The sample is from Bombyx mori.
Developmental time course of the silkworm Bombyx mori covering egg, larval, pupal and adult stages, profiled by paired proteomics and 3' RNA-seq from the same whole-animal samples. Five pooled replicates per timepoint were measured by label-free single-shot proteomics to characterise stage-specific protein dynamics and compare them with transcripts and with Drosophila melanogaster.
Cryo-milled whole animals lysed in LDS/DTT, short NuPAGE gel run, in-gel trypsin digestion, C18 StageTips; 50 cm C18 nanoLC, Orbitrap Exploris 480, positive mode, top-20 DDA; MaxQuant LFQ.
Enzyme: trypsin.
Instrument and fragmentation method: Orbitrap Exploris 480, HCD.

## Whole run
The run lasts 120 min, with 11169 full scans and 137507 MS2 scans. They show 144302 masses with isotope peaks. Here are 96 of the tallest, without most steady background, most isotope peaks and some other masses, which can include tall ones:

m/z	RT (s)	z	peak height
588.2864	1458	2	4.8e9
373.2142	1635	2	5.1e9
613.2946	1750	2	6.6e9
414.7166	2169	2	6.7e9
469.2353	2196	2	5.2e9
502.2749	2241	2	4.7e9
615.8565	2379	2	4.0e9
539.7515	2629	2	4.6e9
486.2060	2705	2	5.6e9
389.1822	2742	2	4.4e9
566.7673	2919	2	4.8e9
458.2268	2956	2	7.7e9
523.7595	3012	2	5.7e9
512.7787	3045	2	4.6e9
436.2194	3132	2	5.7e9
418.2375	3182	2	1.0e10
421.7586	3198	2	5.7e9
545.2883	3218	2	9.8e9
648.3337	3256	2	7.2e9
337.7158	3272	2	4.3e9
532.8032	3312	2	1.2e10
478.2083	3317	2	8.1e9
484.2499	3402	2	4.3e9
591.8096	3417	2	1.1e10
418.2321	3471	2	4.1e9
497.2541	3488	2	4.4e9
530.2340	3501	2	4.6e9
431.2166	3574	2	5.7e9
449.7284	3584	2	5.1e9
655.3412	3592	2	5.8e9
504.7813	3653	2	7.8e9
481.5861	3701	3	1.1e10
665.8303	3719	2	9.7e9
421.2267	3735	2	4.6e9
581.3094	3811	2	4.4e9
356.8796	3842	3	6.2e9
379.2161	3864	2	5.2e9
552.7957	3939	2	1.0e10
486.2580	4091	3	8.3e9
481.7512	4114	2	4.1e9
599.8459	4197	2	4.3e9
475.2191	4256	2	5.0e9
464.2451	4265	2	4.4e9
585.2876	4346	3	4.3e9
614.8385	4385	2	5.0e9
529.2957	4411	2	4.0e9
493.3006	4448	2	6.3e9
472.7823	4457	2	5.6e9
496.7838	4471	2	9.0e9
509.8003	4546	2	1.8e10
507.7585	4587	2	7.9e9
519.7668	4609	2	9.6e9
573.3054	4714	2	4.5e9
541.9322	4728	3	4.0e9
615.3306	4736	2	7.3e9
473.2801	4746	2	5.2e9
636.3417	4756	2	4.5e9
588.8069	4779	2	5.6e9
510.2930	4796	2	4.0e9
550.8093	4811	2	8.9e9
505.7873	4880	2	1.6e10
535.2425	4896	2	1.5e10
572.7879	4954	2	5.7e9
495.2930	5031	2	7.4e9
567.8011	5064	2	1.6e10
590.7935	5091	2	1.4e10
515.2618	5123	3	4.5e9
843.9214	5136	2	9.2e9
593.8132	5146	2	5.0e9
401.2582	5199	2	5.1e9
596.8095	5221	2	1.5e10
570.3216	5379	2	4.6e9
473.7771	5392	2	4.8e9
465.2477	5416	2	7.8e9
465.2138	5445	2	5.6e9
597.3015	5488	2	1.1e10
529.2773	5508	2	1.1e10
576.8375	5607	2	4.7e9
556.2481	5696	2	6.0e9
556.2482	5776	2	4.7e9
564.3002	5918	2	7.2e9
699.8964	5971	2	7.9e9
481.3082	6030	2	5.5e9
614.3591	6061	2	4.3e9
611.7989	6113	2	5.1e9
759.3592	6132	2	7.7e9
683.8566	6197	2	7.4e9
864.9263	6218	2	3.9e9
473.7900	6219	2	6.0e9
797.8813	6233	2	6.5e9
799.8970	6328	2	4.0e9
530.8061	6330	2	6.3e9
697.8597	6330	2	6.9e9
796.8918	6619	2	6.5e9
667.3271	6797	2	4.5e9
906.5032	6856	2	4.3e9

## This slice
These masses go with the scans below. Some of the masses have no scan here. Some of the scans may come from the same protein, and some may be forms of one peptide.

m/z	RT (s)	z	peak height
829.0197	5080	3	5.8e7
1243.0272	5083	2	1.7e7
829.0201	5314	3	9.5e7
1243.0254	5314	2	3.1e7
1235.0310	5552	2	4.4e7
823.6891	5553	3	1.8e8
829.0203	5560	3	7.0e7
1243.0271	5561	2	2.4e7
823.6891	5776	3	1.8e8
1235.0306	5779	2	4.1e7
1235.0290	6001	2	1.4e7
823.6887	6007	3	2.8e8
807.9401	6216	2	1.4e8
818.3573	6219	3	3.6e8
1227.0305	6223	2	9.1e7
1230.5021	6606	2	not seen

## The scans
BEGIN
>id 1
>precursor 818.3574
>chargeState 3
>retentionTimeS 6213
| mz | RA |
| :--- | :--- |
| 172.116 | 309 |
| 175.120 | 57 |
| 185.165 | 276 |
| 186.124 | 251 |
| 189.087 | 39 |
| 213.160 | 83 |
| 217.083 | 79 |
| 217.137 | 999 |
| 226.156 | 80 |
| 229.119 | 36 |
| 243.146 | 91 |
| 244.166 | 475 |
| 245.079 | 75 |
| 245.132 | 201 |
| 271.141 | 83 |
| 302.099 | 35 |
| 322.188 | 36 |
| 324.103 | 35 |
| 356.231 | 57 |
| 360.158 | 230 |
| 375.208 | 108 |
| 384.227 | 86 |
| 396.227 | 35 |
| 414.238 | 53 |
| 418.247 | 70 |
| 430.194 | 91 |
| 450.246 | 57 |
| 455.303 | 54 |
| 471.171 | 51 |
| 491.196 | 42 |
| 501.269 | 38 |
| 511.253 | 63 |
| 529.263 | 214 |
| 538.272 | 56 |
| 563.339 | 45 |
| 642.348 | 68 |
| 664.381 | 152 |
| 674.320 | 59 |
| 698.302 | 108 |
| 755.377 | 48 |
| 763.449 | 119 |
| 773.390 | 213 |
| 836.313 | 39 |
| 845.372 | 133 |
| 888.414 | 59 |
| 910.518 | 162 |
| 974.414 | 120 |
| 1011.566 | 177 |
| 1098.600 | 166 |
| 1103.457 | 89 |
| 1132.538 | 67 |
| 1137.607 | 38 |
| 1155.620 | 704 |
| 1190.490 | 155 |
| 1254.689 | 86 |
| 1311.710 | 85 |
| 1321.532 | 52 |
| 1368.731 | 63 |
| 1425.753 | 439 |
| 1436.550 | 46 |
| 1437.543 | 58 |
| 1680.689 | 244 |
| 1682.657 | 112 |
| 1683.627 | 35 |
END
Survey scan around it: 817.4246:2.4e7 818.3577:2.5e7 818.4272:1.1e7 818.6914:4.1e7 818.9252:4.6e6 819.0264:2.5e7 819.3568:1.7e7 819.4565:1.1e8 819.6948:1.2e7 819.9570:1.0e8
Peak identities: 186.124 internal GK | 189.087 internal SE-CO | 217.083 internal SE | 217.137 a2 | 226.156 y2-H2O | 229.119 internal LD | 244.166 y2 | 245.079 internal DE | 245.132 b2 | 302.099 internal DEG | 324.103 internal C[Carbamidomethyl]Y | 360.158 b3 | 375.208 y3 | 414.238 internal EGKV | 430.194 internal DEGK | 471.171 internal FC[Carbamidomethyl]Y | 491.196 internal PFDM | 538.272 y4 | 674.320 b6 | 698.302 y5 | 755.377 b7-H2O | 773.390 b7 | 845.372 y6 | 974.414 y7 | 1103.457 y8 | 1132.538 b10 | 1190.490 y9 | 1321.532 y10 | 1436.550 y11 | 1437.543 y11 M+1 | 1680.689 y13
Proposed sequence: MLDEGKVPFDMSEEFC[Carbamidomethyl]YMPK
Estimated confidence: almost certain, 99%

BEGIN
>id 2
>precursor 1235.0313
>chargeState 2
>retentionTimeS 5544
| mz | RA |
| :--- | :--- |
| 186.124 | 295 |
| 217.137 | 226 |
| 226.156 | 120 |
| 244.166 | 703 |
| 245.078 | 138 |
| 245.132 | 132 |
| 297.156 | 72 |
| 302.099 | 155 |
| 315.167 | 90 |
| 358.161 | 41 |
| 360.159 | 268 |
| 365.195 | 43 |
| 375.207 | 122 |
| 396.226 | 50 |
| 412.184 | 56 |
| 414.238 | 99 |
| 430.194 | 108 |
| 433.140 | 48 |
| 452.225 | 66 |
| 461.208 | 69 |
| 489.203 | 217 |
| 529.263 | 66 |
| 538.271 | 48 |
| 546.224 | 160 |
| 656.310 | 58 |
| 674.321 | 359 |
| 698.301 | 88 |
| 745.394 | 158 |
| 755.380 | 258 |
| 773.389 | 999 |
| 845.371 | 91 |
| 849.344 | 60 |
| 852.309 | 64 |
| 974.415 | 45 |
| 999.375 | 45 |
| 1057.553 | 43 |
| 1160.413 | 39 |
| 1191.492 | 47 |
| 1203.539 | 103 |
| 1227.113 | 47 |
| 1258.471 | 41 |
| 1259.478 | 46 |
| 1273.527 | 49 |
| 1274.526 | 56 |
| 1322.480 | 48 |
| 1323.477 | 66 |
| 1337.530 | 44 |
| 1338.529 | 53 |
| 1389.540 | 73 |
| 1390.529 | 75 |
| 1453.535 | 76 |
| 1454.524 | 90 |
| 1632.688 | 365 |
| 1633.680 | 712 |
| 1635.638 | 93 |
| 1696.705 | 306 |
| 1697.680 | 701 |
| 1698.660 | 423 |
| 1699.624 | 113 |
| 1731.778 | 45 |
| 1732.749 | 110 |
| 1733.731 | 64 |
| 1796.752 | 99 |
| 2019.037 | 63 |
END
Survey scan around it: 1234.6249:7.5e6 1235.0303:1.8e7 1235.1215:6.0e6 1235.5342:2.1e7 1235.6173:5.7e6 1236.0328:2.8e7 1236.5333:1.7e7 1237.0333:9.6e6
Against scan 1, the neutral mass is about 16.00 Da heavier. Shared peaks include that scan's b6, b7, y2, y3, y4, y5, y6 and y7. Moved by the same mass: that scan's y10 to 1337.530.
Peak identities: 217.137 a2 | 226.156 y2-H2O | 244.166 y2 | 245.132 b2 | 297.156 internal EGK-H2O | 302.099 internal DEG | 315.167 internal EGK | 358.161 internal LDE | 360.159 b3 | 375.207 y3 | 414.238 internal EGKV | 430.194 internal DEGK | 461.208 a4 | 489.203 b4 | 538.271 y4 | 546.224 b5 | 656.310 b6-H2O | 674.321 b6 | 698.301 y5 | 745.394 a7 | 755.380 b7-H2O | 773.389 b7 | 845.371 y6 | 974.415 y7 | 1273.527 y10-CH4SO | 1274.526 y10-CH4SO M+1 | 1337.530 y10 | 1338.529 y10 M+1
Proposed sequence: MLDEGKVPFDM[Oxidation]SEEFC[Carbamidomethyl]YMPK
Estimated confidence: almost certain, 99%

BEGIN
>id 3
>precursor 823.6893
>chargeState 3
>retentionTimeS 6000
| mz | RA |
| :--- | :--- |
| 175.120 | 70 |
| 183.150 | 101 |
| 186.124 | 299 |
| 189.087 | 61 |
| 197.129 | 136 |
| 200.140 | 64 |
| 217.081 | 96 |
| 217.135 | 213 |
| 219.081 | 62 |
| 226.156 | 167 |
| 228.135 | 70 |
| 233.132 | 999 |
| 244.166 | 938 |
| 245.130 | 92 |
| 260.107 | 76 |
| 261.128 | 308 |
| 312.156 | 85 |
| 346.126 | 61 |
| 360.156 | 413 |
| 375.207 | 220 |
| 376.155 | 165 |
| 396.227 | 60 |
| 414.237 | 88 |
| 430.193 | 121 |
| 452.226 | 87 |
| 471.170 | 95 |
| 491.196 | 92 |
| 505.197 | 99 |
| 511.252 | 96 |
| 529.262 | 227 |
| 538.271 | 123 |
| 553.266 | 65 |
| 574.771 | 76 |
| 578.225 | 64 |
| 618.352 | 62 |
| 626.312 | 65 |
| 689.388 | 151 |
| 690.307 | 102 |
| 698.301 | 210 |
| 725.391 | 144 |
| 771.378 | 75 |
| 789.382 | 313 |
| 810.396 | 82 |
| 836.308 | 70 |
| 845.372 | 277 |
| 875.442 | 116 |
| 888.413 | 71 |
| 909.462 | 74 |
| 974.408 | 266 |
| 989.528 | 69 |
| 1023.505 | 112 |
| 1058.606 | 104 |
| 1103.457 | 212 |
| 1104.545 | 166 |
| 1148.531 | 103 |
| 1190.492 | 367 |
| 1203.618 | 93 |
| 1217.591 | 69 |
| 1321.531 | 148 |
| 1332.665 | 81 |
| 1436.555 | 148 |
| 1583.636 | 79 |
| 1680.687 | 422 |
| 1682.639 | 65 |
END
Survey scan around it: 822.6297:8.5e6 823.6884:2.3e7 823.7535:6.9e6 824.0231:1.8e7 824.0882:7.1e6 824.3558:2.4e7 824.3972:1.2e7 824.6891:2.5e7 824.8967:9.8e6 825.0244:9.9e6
Same neutral mass as scan 2, at another charge, but 8 min later. A modification may sit on another residue here, which would move the fragments between the two sites. Recurring here: scan 2's y2, y3, y4, y5, y6 and y7.
Peak identities: 186.124 internal GK | 189.087 internal SE-CO | 197.129 b2-CH4SO | 217.081 internal SE | 217.135 internal PF-CO | 219.081 internal MS | 226.156 y2-H2O | 233.132 a2 | 244.166 y2 | 245.130 internal PF | 261.128 b2 | 312.156 b3-CH4SO | 346.126 internal SEE | 360.156 internal PFD | 375.207 y3 | 376.155 b3 | 414.237 internal EGKV | 430.193 internal DEGK | 471.170 internal FC[Carbamidomethyl]Y | 491.196 internal PFDM | 505.197 b4 | 538.271 y4 | 574.771 b10²⁺ | 626.312 b6-CH4SO | 690.307 b6 | 698.301 y5 | 771.378 b7-H2O | 789.382 b7 | 845.372 y6 | 974.408 y7 | 1103.457 y8 | 1148.531 b10 | 1190.492 y9 | 1321.531 y10 | 1436.555 y11 | 1583.636 y12 | 1680.687 y13
Proposed sequence: M[Oxidation]LDEGKVPFDMSEEFC[Carbamidomethyl]YMPK
Estimated confidence: almost certain, 99%
Probably mixed in: LNHSPFNVNIEVDSNVASDAVVK, charge 3, m/z 823.42; its peaks: 228.135 b2 | 452.226 b4 | 689.388 y7 | 810.396 b7 | 909.462 b8 | 989.528 y10 | 1023.505 b9 | 1203.618 y12 | 1332.665 y13

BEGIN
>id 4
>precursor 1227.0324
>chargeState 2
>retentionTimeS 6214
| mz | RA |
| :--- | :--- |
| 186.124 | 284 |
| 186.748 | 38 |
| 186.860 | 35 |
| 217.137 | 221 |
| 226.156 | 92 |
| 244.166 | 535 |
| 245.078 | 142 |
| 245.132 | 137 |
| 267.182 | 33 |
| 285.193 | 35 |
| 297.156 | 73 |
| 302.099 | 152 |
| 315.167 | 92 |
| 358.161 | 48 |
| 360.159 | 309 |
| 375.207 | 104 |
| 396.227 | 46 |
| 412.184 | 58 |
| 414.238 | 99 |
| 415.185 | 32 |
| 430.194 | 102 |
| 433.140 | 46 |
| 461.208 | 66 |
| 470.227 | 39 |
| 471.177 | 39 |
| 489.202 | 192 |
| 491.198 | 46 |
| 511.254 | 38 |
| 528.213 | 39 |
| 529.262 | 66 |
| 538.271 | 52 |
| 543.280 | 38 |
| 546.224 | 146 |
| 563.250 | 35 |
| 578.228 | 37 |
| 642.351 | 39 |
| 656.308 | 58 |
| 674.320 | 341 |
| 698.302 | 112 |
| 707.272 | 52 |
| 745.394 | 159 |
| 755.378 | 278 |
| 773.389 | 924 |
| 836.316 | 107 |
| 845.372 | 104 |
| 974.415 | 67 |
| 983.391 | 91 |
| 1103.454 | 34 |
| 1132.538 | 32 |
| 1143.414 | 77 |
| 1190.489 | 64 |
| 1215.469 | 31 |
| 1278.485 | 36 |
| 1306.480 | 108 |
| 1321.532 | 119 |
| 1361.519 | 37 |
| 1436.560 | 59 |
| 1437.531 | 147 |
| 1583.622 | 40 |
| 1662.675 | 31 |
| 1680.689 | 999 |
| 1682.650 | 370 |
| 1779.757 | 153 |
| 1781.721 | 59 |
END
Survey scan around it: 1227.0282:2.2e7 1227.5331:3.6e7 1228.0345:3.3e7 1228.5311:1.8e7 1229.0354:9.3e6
Same neutral mass as scan 1, in a different charge state and at about the same time. Shared peaks include scan 1's y5, y6, y7, y8, y9, y10, y11 and y13.
Peak identities: 186.124 internal GK | 217.137 a2 | 226.156 y2-H2O | 244.166 y2 | 245.078 internal DE | 245.132 b2 | 285.193 internal GKV | 297.156 internal EGK-H2O | 302.099 internal DEG | 315.167 internal EGK | 358.161 internal LDE | 360.159 b3 | 375.207 y3 | 414.238 internal EGKV | 415.185 internal LDEG | 430.194 internal DEGK | 461.208 a4 | 489.202 b4 | 491.198 internal PFDM | 528.213 b5-H2O | 538.271 y4 | 546.224 b5 | 578.228 internal PFDMS | 656.308 b6-H2O | 674.320 b6 | 698.302 y5 | 707.272 internal PFDMSE | 745.394 a7 | 755.378 b7-H2O | 773.389 b7 | 845.372 y6 | 974.415 y7 | 1103.454 y8 | 1132.538 b10 | 1190.489 y9 | 1321.532 y10 | 1436.560 y11 | 1583.622 y12 | 1662.675 y13-H2O | 1680.689 y13 | 1779.757 y14
Proposed sequence: MLDEGKVPFDMSEEFC[Carbamidomethyl]YMPK
Estimated confidence: almost certain, 99%

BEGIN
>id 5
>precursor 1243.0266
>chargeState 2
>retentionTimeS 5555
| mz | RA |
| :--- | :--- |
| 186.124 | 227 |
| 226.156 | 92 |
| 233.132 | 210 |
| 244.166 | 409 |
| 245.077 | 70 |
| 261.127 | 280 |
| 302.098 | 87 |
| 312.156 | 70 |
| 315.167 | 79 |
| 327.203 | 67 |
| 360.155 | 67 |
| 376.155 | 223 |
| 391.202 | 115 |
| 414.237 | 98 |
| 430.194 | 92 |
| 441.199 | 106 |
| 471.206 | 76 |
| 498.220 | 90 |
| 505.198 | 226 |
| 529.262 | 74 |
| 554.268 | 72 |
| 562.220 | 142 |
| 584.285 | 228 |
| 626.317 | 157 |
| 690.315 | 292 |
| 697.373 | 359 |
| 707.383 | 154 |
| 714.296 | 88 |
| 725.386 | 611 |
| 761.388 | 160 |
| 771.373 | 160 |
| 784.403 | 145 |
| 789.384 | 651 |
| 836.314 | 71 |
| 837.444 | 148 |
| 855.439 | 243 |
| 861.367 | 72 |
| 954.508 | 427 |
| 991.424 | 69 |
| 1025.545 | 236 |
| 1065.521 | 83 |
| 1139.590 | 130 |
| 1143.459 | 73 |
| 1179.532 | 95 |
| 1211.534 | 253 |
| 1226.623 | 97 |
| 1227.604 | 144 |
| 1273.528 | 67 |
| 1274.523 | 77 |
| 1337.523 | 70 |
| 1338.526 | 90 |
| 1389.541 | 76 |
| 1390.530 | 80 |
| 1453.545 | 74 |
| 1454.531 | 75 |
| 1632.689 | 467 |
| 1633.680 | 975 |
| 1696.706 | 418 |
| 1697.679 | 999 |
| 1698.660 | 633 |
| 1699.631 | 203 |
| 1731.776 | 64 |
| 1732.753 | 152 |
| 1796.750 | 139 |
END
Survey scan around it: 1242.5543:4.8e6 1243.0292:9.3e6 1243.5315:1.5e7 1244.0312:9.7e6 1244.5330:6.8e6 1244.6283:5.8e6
Relative to scan 2, this peptide measures about 15.99 Da heavier. Recurring here: that scan's y2 and y10. Shifted by that mass: that scan's b2 to 261.127, b3 to 376.155, b4 to 505.198, b5 to 562.220, b6 to 690.315.
Peak identities: 226.156 y2-H2O | 233.132 a2 | 244.166 y2 | 261.127 b2 | 302.098 internal DEG | 312.156 b3-CH4SO | 315.167 internal EGK | 327.203 y3-CH4SO | 360.155 internal PFD | 376.155 b3 | 391.202 y3 | 414.237 internal EGKV | 430.194 internal DEGK | 441.199 b4-CH4SO | 498.220 b5-CH4SO | 505.198 b4 | 554.268 y4 | 562.220 b5 | 626.317 b6-CH4SO | 690.315 b6 | 714.296 y5 | 725.386 b7-CH4SO | 761.388 a7 | 771.373 b7-H2O | 789.384 b7 | 861.367 y6 | 1273.528 y10-CH4SO | 1274.523 y10-CH4SO M+1 | 1337.523 y10 | 1338.526 y10 M+1
Proposed sequence: M[Oxidation]LDEGKVPFDMSEEFC[Carbamidomethyl]YM[Oxidation]PK
Estimated confidence: almost certain, 99%

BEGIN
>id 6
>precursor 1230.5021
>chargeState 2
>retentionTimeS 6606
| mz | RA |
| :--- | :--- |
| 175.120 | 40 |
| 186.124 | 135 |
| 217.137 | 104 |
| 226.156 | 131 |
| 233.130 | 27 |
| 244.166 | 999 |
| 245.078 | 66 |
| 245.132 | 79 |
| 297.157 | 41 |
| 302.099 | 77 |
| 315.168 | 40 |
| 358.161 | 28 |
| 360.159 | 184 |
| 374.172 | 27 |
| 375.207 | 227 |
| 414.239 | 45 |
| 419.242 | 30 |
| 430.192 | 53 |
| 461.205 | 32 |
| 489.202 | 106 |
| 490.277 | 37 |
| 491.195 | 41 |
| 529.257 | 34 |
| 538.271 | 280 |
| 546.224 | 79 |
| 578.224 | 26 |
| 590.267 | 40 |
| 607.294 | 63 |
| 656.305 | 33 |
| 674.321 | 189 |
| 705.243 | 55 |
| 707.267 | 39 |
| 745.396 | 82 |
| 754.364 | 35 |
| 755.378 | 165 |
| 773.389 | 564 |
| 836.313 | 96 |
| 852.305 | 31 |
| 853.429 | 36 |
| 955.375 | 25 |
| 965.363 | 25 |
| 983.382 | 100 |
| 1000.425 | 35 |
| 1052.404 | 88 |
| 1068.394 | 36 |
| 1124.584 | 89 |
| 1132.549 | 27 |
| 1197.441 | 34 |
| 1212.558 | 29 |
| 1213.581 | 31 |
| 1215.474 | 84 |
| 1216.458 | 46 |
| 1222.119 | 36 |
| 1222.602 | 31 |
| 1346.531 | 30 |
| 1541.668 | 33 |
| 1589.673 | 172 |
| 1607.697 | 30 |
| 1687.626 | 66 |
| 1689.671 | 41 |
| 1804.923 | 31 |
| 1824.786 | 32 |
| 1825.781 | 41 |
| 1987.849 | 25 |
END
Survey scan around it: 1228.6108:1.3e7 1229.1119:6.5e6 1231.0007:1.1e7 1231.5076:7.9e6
Peak identities: 186.124 internal GK | 217.137 a2 | 226.156 y2-H2O | 244.166 y2 | 245.078 internal DE | 245.132 b2 | 297.157 internal EGK-H2O | 302.099 internal DEG | 315.168 internal EGK | 358.161 internal LDE | 360.159 b3 | 375.207 y3 | 414.239 internal EGKV | 430.192 internal DEGK | 461.205 a4 | 489.202 b4 | 538.271 y4 | 546.224 b5 | 656.305 b6-H2O | 674.321 b6 | 745.396 a7 | 755.378 b7-H2O | 773.389 b7 | 1687.626 y13
Proposed sequence: MLDEGKVPFDM[Oxidation]SEEFC[Trioxidation]YMPK
Estimated confidence: about even, 40%

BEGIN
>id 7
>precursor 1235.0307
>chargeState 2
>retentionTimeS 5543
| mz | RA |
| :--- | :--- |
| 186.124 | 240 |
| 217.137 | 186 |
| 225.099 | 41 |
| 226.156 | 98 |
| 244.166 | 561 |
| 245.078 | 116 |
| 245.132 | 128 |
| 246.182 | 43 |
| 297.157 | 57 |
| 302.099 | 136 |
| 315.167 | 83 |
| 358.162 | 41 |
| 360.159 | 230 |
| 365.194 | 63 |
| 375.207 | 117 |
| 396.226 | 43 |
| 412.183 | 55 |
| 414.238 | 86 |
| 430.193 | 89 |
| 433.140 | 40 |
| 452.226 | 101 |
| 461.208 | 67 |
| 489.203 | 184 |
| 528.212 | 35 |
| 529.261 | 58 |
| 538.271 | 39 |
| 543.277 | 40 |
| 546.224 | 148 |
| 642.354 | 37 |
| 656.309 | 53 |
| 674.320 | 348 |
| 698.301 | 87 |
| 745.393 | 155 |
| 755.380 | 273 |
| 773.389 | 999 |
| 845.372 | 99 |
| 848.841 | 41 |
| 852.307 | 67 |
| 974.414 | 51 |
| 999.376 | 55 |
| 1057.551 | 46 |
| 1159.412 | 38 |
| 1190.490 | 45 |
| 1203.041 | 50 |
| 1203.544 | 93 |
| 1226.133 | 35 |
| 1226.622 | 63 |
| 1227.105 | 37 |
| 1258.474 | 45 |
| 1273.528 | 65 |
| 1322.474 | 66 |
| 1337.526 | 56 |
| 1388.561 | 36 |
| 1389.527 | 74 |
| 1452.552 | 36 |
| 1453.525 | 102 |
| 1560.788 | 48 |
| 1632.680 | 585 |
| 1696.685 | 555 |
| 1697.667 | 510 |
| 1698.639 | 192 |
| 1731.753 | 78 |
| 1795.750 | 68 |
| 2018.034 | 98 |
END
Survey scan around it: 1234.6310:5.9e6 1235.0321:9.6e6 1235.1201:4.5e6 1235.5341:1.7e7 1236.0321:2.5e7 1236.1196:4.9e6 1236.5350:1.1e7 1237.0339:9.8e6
The same neutral mass as scan 3, in a different charge state, but 8 min earlier. A modification may sit on another residue here, which would move the fragments between the two sites. The peaks in common include scan 3's y2, y3, y4, y5, y6, y7 and y9.
Peak identities: 186.124 internal GK | 217.137 a2 | 226.156 y2-H2O | 244.166 y2 | 245.078 internal DE | 245.132 b2 | 297.157 internal EGK-H2O | 302.099 internal DEG | 315.167 internal EGK | 358.162 internal LDE | 360.159 b3 | 375.207 y3 | 414.238 internal EGKV | 430.193 internal DEGK | 461.208 a4 | 489.203 b4 | 528.212 b5-H2O | 538.271 y4 | 546.224 b5 | 656.309 b6-H2O | 674.320 b6 | 698.301 y5 | 745.393 a7 | 755.380 b7-H2O | 773.389 b7 | 845.372 y6 | 848.841 y13²⁺ | 974.414 y7 | 1190.490 y9 | 1273.528 y10-CH4SO | 1337.526 y10 | 1388.561 y11-CH4SO | 1452.552 y11 | 1632.680 y13-CH4SO | 1696.685 y13 | 1731.753 y14-CH4SO | 1795.750 y14
Proposed sequence: MLDEGKVPFDM[Oxidation]SEEFC[Carbamidomethyl]YMPK
Estimated confidence: almost certain, 99%

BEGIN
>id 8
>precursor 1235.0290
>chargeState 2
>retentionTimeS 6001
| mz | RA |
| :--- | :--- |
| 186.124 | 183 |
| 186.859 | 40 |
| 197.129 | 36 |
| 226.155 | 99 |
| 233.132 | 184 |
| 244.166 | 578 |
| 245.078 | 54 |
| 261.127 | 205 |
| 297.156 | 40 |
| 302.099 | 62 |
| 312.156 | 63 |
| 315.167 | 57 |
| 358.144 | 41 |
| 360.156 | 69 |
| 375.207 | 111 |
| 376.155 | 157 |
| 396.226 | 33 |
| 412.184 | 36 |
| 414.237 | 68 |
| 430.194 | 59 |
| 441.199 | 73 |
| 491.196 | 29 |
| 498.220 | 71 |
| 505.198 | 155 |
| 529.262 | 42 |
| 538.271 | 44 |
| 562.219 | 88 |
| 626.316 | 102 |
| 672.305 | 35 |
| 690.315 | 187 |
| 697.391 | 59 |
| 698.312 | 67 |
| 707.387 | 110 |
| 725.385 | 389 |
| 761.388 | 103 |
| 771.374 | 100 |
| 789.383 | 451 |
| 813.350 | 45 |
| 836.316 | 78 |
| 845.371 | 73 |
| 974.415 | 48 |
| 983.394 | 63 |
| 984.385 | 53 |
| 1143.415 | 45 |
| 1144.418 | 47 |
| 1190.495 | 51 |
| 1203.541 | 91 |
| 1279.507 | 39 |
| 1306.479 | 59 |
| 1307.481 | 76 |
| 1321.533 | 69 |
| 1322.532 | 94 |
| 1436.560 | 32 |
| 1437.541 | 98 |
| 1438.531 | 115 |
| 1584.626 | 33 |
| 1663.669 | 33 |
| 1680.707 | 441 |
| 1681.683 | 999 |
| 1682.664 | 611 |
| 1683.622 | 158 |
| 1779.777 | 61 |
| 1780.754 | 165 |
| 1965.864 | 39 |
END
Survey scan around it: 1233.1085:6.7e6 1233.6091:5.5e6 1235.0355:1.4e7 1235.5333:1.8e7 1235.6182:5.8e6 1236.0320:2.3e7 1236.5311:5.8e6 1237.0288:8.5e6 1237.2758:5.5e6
The same neutral mass as scan 3, at another charge and at about the same time. Recurring here: scan 3's y2, y3, y4, y6, y7, y9, y10 and y11.
Peak identities: 186.124 internal GK | 197.129 b2-CH4SO | 226.155 y2-H2O | 233.132 a2 | 244.166 y2 | 245.078 internal DE | 261.127 b2 | 297.156 internal EGK-H2O | 302.099 internal DEG | 312.156 b3-CH4SO | 315.167 internal EGK | 358.144 b3-H2O | 360.156 internal PFD | 375.207 y3 | 376.155 b3 | 414.237 internal EGKV | 430.194 internal DEGK | 441.199 b4-CH4SO | 491.196 internal PFDM | 498.220 b5-CH4SO | 505.198 b4 | 538.271 y4 | 562.219 b5 | 626.316 b6-CH4SO | 672.305 b6-H2O | 690.315 b6 | 725.385 b7-CH4SO | 761.388 a7 | 771.374 b7-H2O | 789.383 b7 | 845.371 y6 | 974.415 y7 | 1190.495 y9 | 1321.533 y10 | 1322.532 y10 M+1 | 1436.560 y11
Proposed sequence: M[Oxidation]LDEGKVPFDMSEEFC[Carbamidomethyl]YMPK
Estimated confidence: almost certain, 99%

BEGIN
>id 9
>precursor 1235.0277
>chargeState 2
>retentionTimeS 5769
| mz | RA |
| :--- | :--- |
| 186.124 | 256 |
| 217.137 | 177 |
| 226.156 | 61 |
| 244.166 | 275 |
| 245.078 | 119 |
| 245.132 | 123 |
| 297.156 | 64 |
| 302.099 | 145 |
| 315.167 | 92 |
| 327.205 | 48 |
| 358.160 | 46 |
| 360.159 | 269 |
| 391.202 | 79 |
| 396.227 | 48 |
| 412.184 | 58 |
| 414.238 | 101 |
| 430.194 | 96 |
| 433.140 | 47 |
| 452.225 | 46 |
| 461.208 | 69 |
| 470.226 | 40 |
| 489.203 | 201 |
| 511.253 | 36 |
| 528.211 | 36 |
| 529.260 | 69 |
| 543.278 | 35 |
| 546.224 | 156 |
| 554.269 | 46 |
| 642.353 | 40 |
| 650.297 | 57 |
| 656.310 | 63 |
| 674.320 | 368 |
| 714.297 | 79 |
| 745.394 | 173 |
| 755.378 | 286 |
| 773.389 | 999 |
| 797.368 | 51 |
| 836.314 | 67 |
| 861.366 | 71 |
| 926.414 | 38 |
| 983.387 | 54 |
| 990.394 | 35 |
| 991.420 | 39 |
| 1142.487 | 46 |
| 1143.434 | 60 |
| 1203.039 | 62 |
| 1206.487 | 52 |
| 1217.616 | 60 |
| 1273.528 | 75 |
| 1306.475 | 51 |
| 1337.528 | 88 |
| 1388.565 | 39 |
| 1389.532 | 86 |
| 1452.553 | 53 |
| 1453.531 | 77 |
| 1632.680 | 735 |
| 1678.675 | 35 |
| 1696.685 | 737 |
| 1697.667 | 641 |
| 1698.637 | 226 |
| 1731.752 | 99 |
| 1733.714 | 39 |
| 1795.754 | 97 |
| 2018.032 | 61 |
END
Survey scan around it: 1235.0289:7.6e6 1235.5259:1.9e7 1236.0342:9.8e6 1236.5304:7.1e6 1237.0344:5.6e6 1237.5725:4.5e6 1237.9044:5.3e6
The same precursor as scan 7, but 4 min later. A modification may sit on another residue here, which would move the fragments between the two sites. The peaks in common include that scan's b5, b6, b7, y2, y10, y11, y13 and y14.
Peak identities: 186.124 internal GK | 217.137 a2 | 226.156 y2-H2O | 244.166 y2 | 245.078 internal DE | 245.132 b2 | 297.156 internal EGK-H2O | 302.099 internal DEG | 315.167 internal EGK | 327.205 y3-CH4SO | 358.160 internal LDE | 360.159 b3 | 391.202 y3 | 414.238 internal EGKV | 430.194 internal DEGK | 461.208 a4 | 489.203 b4 | 528.211 b5-H2O | 546.224 b5 | 554.269 y4 | 650.297 y5-CH4SO | 656.310 b6-H2O | 674.320 b6 | 714.297 y5 | 745.394 a7 | 755.378 b7-H2O | 773.389 b7 | 797.368 y6-CH4SO | 861.366 y6 | 926.414 y7-CH4SO | 1142.487 y9-CH4SO | 1203.039 precursor-CH4SO²⁺ | 1206.487 y9 | 1273.528 y10-CH4SO | 1337.528 y10 | 1452.553 y11 | 1632.680 y13-CH4SO | 1678.675 y13-H2O | 1696.685 y13 | 1731.752 y14-CH4SO | 1795.754 y14
Proposed sequence: MLDEGKVPFDMSEEFC[Carbamidomethyl]YM[Oxidation]PK
Estimated confidence: almost certain, 99%

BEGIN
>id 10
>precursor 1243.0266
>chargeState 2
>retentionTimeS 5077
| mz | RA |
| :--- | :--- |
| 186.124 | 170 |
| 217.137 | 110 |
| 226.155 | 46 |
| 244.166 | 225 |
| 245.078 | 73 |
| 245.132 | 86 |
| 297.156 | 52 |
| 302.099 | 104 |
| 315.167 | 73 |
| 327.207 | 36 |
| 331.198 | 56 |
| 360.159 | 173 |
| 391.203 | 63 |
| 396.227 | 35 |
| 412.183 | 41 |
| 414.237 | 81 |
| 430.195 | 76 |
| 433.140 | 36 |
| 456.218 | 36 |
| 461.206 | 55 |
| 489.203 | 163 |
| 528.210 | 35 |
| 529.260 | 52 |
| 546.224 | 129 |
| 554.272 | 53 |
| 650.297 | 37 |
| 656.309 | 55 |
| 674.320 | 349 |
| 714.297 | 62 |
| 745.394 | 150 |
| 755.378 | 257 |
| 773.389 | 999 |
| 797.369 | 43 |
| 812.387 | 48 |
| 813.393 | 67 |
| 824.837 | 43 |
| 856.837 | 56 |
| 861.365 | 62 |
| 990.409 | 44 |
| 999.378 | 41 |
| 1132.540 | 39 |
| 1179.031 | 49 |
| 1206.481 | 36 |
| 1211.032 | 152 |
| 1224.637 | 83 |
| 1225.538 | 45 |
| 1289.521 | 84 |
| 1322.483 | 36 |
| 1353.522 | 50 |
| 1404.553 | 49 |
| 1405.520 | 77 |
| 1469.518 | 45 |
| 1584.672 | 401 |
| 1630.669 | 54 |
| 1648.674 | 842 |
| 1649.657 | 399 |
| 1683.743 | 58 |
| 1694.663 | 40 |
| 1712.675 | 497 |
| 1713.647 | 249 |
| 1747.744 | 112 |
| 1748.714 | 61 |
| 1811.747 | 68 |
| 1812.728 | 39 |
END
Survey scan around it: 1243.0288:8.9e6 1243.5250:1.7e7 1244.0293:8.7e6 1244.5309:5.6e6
Same precursor as scan 5, but 8 min earlier. A modification may sit on another residue here, which would move the fragments between the two sites. The peaks in common include that scan's y2, y3, y5 and y6.
Peak identities: 186.124 internal GK | 217.137 a2 | 226.155 y2-H2O | 244.166 y2 | 245.078 internal DE | 245.132 b2 | 297.156 internal EGK-H2O | 302.099 internal DEG | 315.167 internal EGK | 360.159 b3 | 391.203 y3 | 414.237 internal EGKV | 430.195 internal DEGK | 461.206 a4 | 489.203 b4 | 528.210 b5-H2O | 546.224 b5 | 650.297 y5-CH4SO | 656.309 b6-H2O | 674.320 b6 | 714.297 y5 | 745.394 a7 | 755.378 b7-H2O | 773.389 b7 | 797.369 y6-CH4SO | 824.837 y13-CH4SO²⁺ | 856.837 y13²⁺ | 861.365 y6 | 990.409 y7 | 1132.540 b10 | 1206.481 y9 | 1211.032 precursor-CH4SO²⁺ | 1289.521 y10-CH4SO | 1353.522 y10 | 1404.553 y11-CH4SO | 1648.674 y13-CH4SO | 1694.663 y13-H2O | 1712.675 y13 | 1747.744 y14-CH4SO | 1811.747 y14
Proposed sequence: MLDEGKVPFDM[Oxidation]SEEFC[Carbamidomethyl]YM[Oxidation]PK
Estimated confidence: almost certain, 99%

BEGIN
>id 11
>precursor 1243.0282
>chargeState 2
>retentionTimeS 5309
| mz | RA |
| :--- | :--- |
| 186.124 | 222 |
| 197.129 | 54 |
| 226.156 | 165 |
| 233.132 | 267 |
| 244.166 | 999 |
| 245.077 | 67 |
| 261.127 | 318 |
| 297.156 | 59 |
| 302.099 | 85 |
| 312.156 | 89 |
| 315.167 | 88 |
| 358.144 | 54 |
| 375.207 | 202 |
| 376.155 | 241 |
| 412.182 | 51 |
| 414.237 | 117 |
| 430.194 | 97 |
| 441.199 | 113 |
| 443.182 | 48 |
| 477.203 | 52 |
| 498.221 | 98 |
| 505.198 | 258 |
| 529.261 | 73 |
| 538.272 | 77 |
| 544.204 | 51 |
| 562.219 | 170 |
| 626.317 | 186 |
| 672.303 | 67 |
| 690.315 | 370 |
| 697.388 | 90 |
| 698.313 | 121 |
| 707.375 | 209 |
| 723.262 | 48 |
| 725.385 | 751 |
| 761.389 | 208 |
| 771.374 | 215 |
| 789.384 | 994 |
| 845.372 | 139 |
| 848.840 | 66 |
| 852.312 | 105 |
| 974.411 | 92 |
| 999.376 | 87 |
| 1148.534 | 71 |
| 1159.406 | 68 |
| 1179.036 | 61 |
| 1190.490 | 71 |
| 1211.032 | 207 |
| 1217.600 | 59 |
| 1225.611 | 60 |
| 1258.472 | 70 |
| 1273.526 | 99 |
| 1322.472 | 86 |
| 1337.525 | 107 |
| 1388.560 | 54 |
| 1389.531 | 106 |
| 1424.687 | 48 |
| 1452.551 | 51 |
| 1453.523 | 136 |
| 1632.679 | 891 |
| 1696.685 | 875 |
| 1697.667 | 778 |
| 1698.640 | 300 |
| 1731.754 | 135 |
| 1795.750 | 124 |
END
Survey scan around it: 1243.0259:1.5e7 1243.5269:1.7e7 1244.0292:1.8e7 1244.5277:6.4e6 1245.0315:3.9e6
The same precursor as scan 5, but 4 min earlier. A modification may sit on another residue here, which would move the fragments between the two sites. The peaks in common include scan 5's b2, b3, b4, b5, b6, b7, y2 and y10.
Peak identities: 186.124 internal GK | 197.129 b2-CH4SO | 226.156 y2-H2O | 233.132 a2 | 244.166 y2 | 245.077 internal DE | 261.127 b2 | 297.156 internal EGK-H2O | 302.099 internal DEG | 312.156 b3-CH4SO | 315.167 internal EGK | 358.144 b3-H2O | 375.207 y3 | 376.155 b3 | 414.237 internal EGKV | 430.194 internal DEGK | 441.199 b4-CH4SO | 477.203 a4 | 498.221 b5-CH4SO | 505.198 b4 | 538.272 y4 | 544.204 b5-H2O | 562.219 b5 | 626.317 b6-CH4SO | 672.303 b6-H2O | 690.315 b6 | 723.262 internal PFDM[Oxidation]SE | 725.385 b7-CH4SO | 761.389 a7 | 771.374 b7-H2O | 789.384 b7 | 845.372 y6 | 848.840 y13²⁺ | 974.411 y7 | 1148.534 b10 | 1190.490 y9 | 1211.032 precursor-CH4SO²⁺ | 1273.526 y10-CH4SO | 1337.525 y10 | 1388.560 y11-CH4SO | 1452.551 y11 | 1632.679 y13-CH4SO | 1696.685 y13 | 1731.754 y14-CH4SO | 1795.750 y14
Proposed sequence: M[Oxidation]LDEGKVPFDM[Oxidation]SEEFC[Carbamidomethyl]YMPK
Estimated confidence: almost certain, 99%

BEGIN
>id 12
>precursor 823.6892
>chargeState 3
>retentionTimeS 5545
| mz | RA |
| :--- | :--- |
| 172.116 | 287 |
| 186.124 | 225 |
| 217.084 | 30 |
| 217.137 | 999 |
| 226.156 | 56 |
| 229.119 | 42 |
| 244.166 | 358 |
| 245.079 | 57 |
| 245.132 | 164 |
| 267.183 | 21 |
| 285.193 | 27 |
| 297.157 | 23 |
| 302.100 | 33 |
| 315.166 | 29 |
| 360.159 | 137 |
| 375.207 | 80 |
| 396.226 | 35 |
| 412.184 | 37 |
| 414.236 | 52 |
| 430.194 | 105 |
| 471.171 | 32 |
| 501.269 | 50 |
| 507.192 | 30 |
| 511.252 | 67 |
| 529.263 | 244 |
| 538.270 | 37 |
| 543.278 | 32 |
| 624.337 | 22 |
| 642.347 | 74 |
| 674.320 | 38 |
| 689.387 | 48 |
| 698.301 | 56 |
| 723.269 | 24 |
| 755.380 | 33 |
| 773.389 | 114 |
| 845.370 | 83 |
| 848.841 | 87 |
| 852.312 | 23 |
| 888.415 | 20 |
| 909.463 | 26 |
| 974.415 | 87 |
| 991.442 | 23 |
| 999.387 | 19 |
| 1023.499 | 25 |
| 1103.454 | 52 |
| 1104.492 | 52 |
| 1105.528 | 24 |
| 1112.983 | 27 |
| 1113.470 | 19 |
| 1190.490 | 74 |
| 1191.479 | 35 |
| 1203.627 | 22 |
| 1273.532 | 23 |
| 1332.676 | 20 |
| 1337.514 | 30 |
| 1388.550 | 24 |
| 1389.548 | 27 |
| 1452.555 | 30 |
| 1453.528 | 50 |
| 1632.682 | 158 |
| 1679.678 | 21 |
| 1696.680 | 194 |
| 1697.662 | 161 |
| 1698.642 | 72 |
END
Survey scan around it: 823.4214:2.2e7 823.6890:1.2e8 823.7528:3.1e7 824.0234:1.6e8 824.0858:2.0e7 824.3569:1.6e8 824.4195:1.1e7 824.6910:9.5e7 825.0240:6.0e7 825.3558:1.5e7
Same precursor as scan 3, but 8 min earlier. A modification may sit on another residue here, which would move the fragments between the two sites. The peaks in common include scan 3's y2, y3, y4, y5, y6, y7, y8 and y9.
Peak identities: 186.124 internal GK | 217.084 internal SE | 217.137 a2 | 226.156 y2-H2O | 229.119 internal LD | 244.166 y2 | 245.079 internal DE | 245.132 b2 | 285.193 internal GKV | 297.157 internal EGK-H2O | 302.100 internal DEG | 315.166 internal EGK | 360.159 b3 | 375.207 y3 | 414.236 internal EGKV | 430.194 internal DEGK | 471.171 internal FC[Carbamidomethyl]Y | 507.192 internal PFDM[Oxidation] | 538.270 y4 | 674.320 b6 | 698.301 y5 | 723.269 internal PFDM[Oxidation]SE | 755.380 b7-H2O | 773.389 b7 | 845.370 y6 | 848.841 y13²⁺ | 974.415 y7 | 1103.454 y8 | 1190.490 y9 | 1273.532 y10-CH4SO | 1337.514 y10 | 1388.550 y11-CH4SO | 1389.548 y11-CH4SO M+1 | 1452.555 y11 | 1632.682 y13-CH4SO | 1696.680 y13
Proposed sequence: MLDEGKVPFDM[Oxidation]SEEFC[Carbamidomethyl]YMPK
Estimated confidence: almost certain, 99%
Probably mixed in: LNHSPFNVNIEVDSNVASDAVVK, charge 3, m/z 823.42; its peaks: 689.387 y7 | 909.463 b8 | 1023.499 b9 | 1203.627 y12 | 1332.676 y13

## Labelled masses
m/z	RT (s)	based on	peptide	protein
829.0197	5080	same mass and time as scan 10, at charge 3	MLDEGKVPFDM[Oxidation]SEEFC[Carbamidomethyl]YM[Oxidation]PK	SP2
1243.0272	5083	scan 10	MLDEGKVPFDM[Oxidation]SEEFC[Carbamidomethyl]YM[Oxidation]PK	SP2
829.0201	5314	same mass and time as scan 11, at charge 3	M[Oxidation]LDEGKVPFDM[Oxidation]SEEFC[Carbamidomethyl]YMPK	SP2
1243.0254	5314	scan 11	M[Oxidation]LDEGKVPFDM[Oxidation]SEEFC[Carbamidomethyl]YMPK	SP2
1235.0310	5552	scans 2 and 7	MLDEGKVPFDM[Oxidation]SEEFC[Carbamidomethyl]YMPK	SP2
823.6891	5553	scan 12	MLDEGKVPFDM[Oxidation]SEEFC[Carbamidomethyl]YMPK	SP2
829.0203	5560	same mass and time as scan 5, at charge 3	M[Oxidation]LDEGKVPFDMSEEFC[Carbamidomethyl]YM[Oxidation]PK	SP2
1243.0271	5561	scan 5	M[Oxidation]LDEGKVPFDMSEEFC[Carbamidomethyl]YM[Oxidation]PK	SP2
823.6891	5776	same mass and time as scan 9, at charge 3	MLDEGKVPFDMSEEFC[Carbamidomethyl]YM[Oxidation]PK	SP2
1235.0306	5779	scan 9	MLDEGKVPFDMSEEFC[Carbamidomethyl]YM[Oxidation]PK	SP2
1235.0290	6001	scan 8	M[Oxidation]LDEGKVPFDMSEEFC[Carbamidomethyl]YMPK	SP2
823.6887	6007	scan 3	M[Oxidation]LDEGKVPFDMSEEFC[Carbamidomethyl]YMPK	SP2
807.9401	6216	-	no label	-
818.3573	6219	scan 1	MLDEGKVPFDMSEEFC[Carbamidomethyl]YMPK	SP2
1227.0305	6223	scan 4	MLDEGKVPFDMSEEFC[Carbamidomethyl]YMPK	SP2
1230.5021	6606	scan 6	MLDEGKVPFDM[Oxidation]SEEFC[Trioxidation]YMPK (only a guess)	SP2, if the peptide is right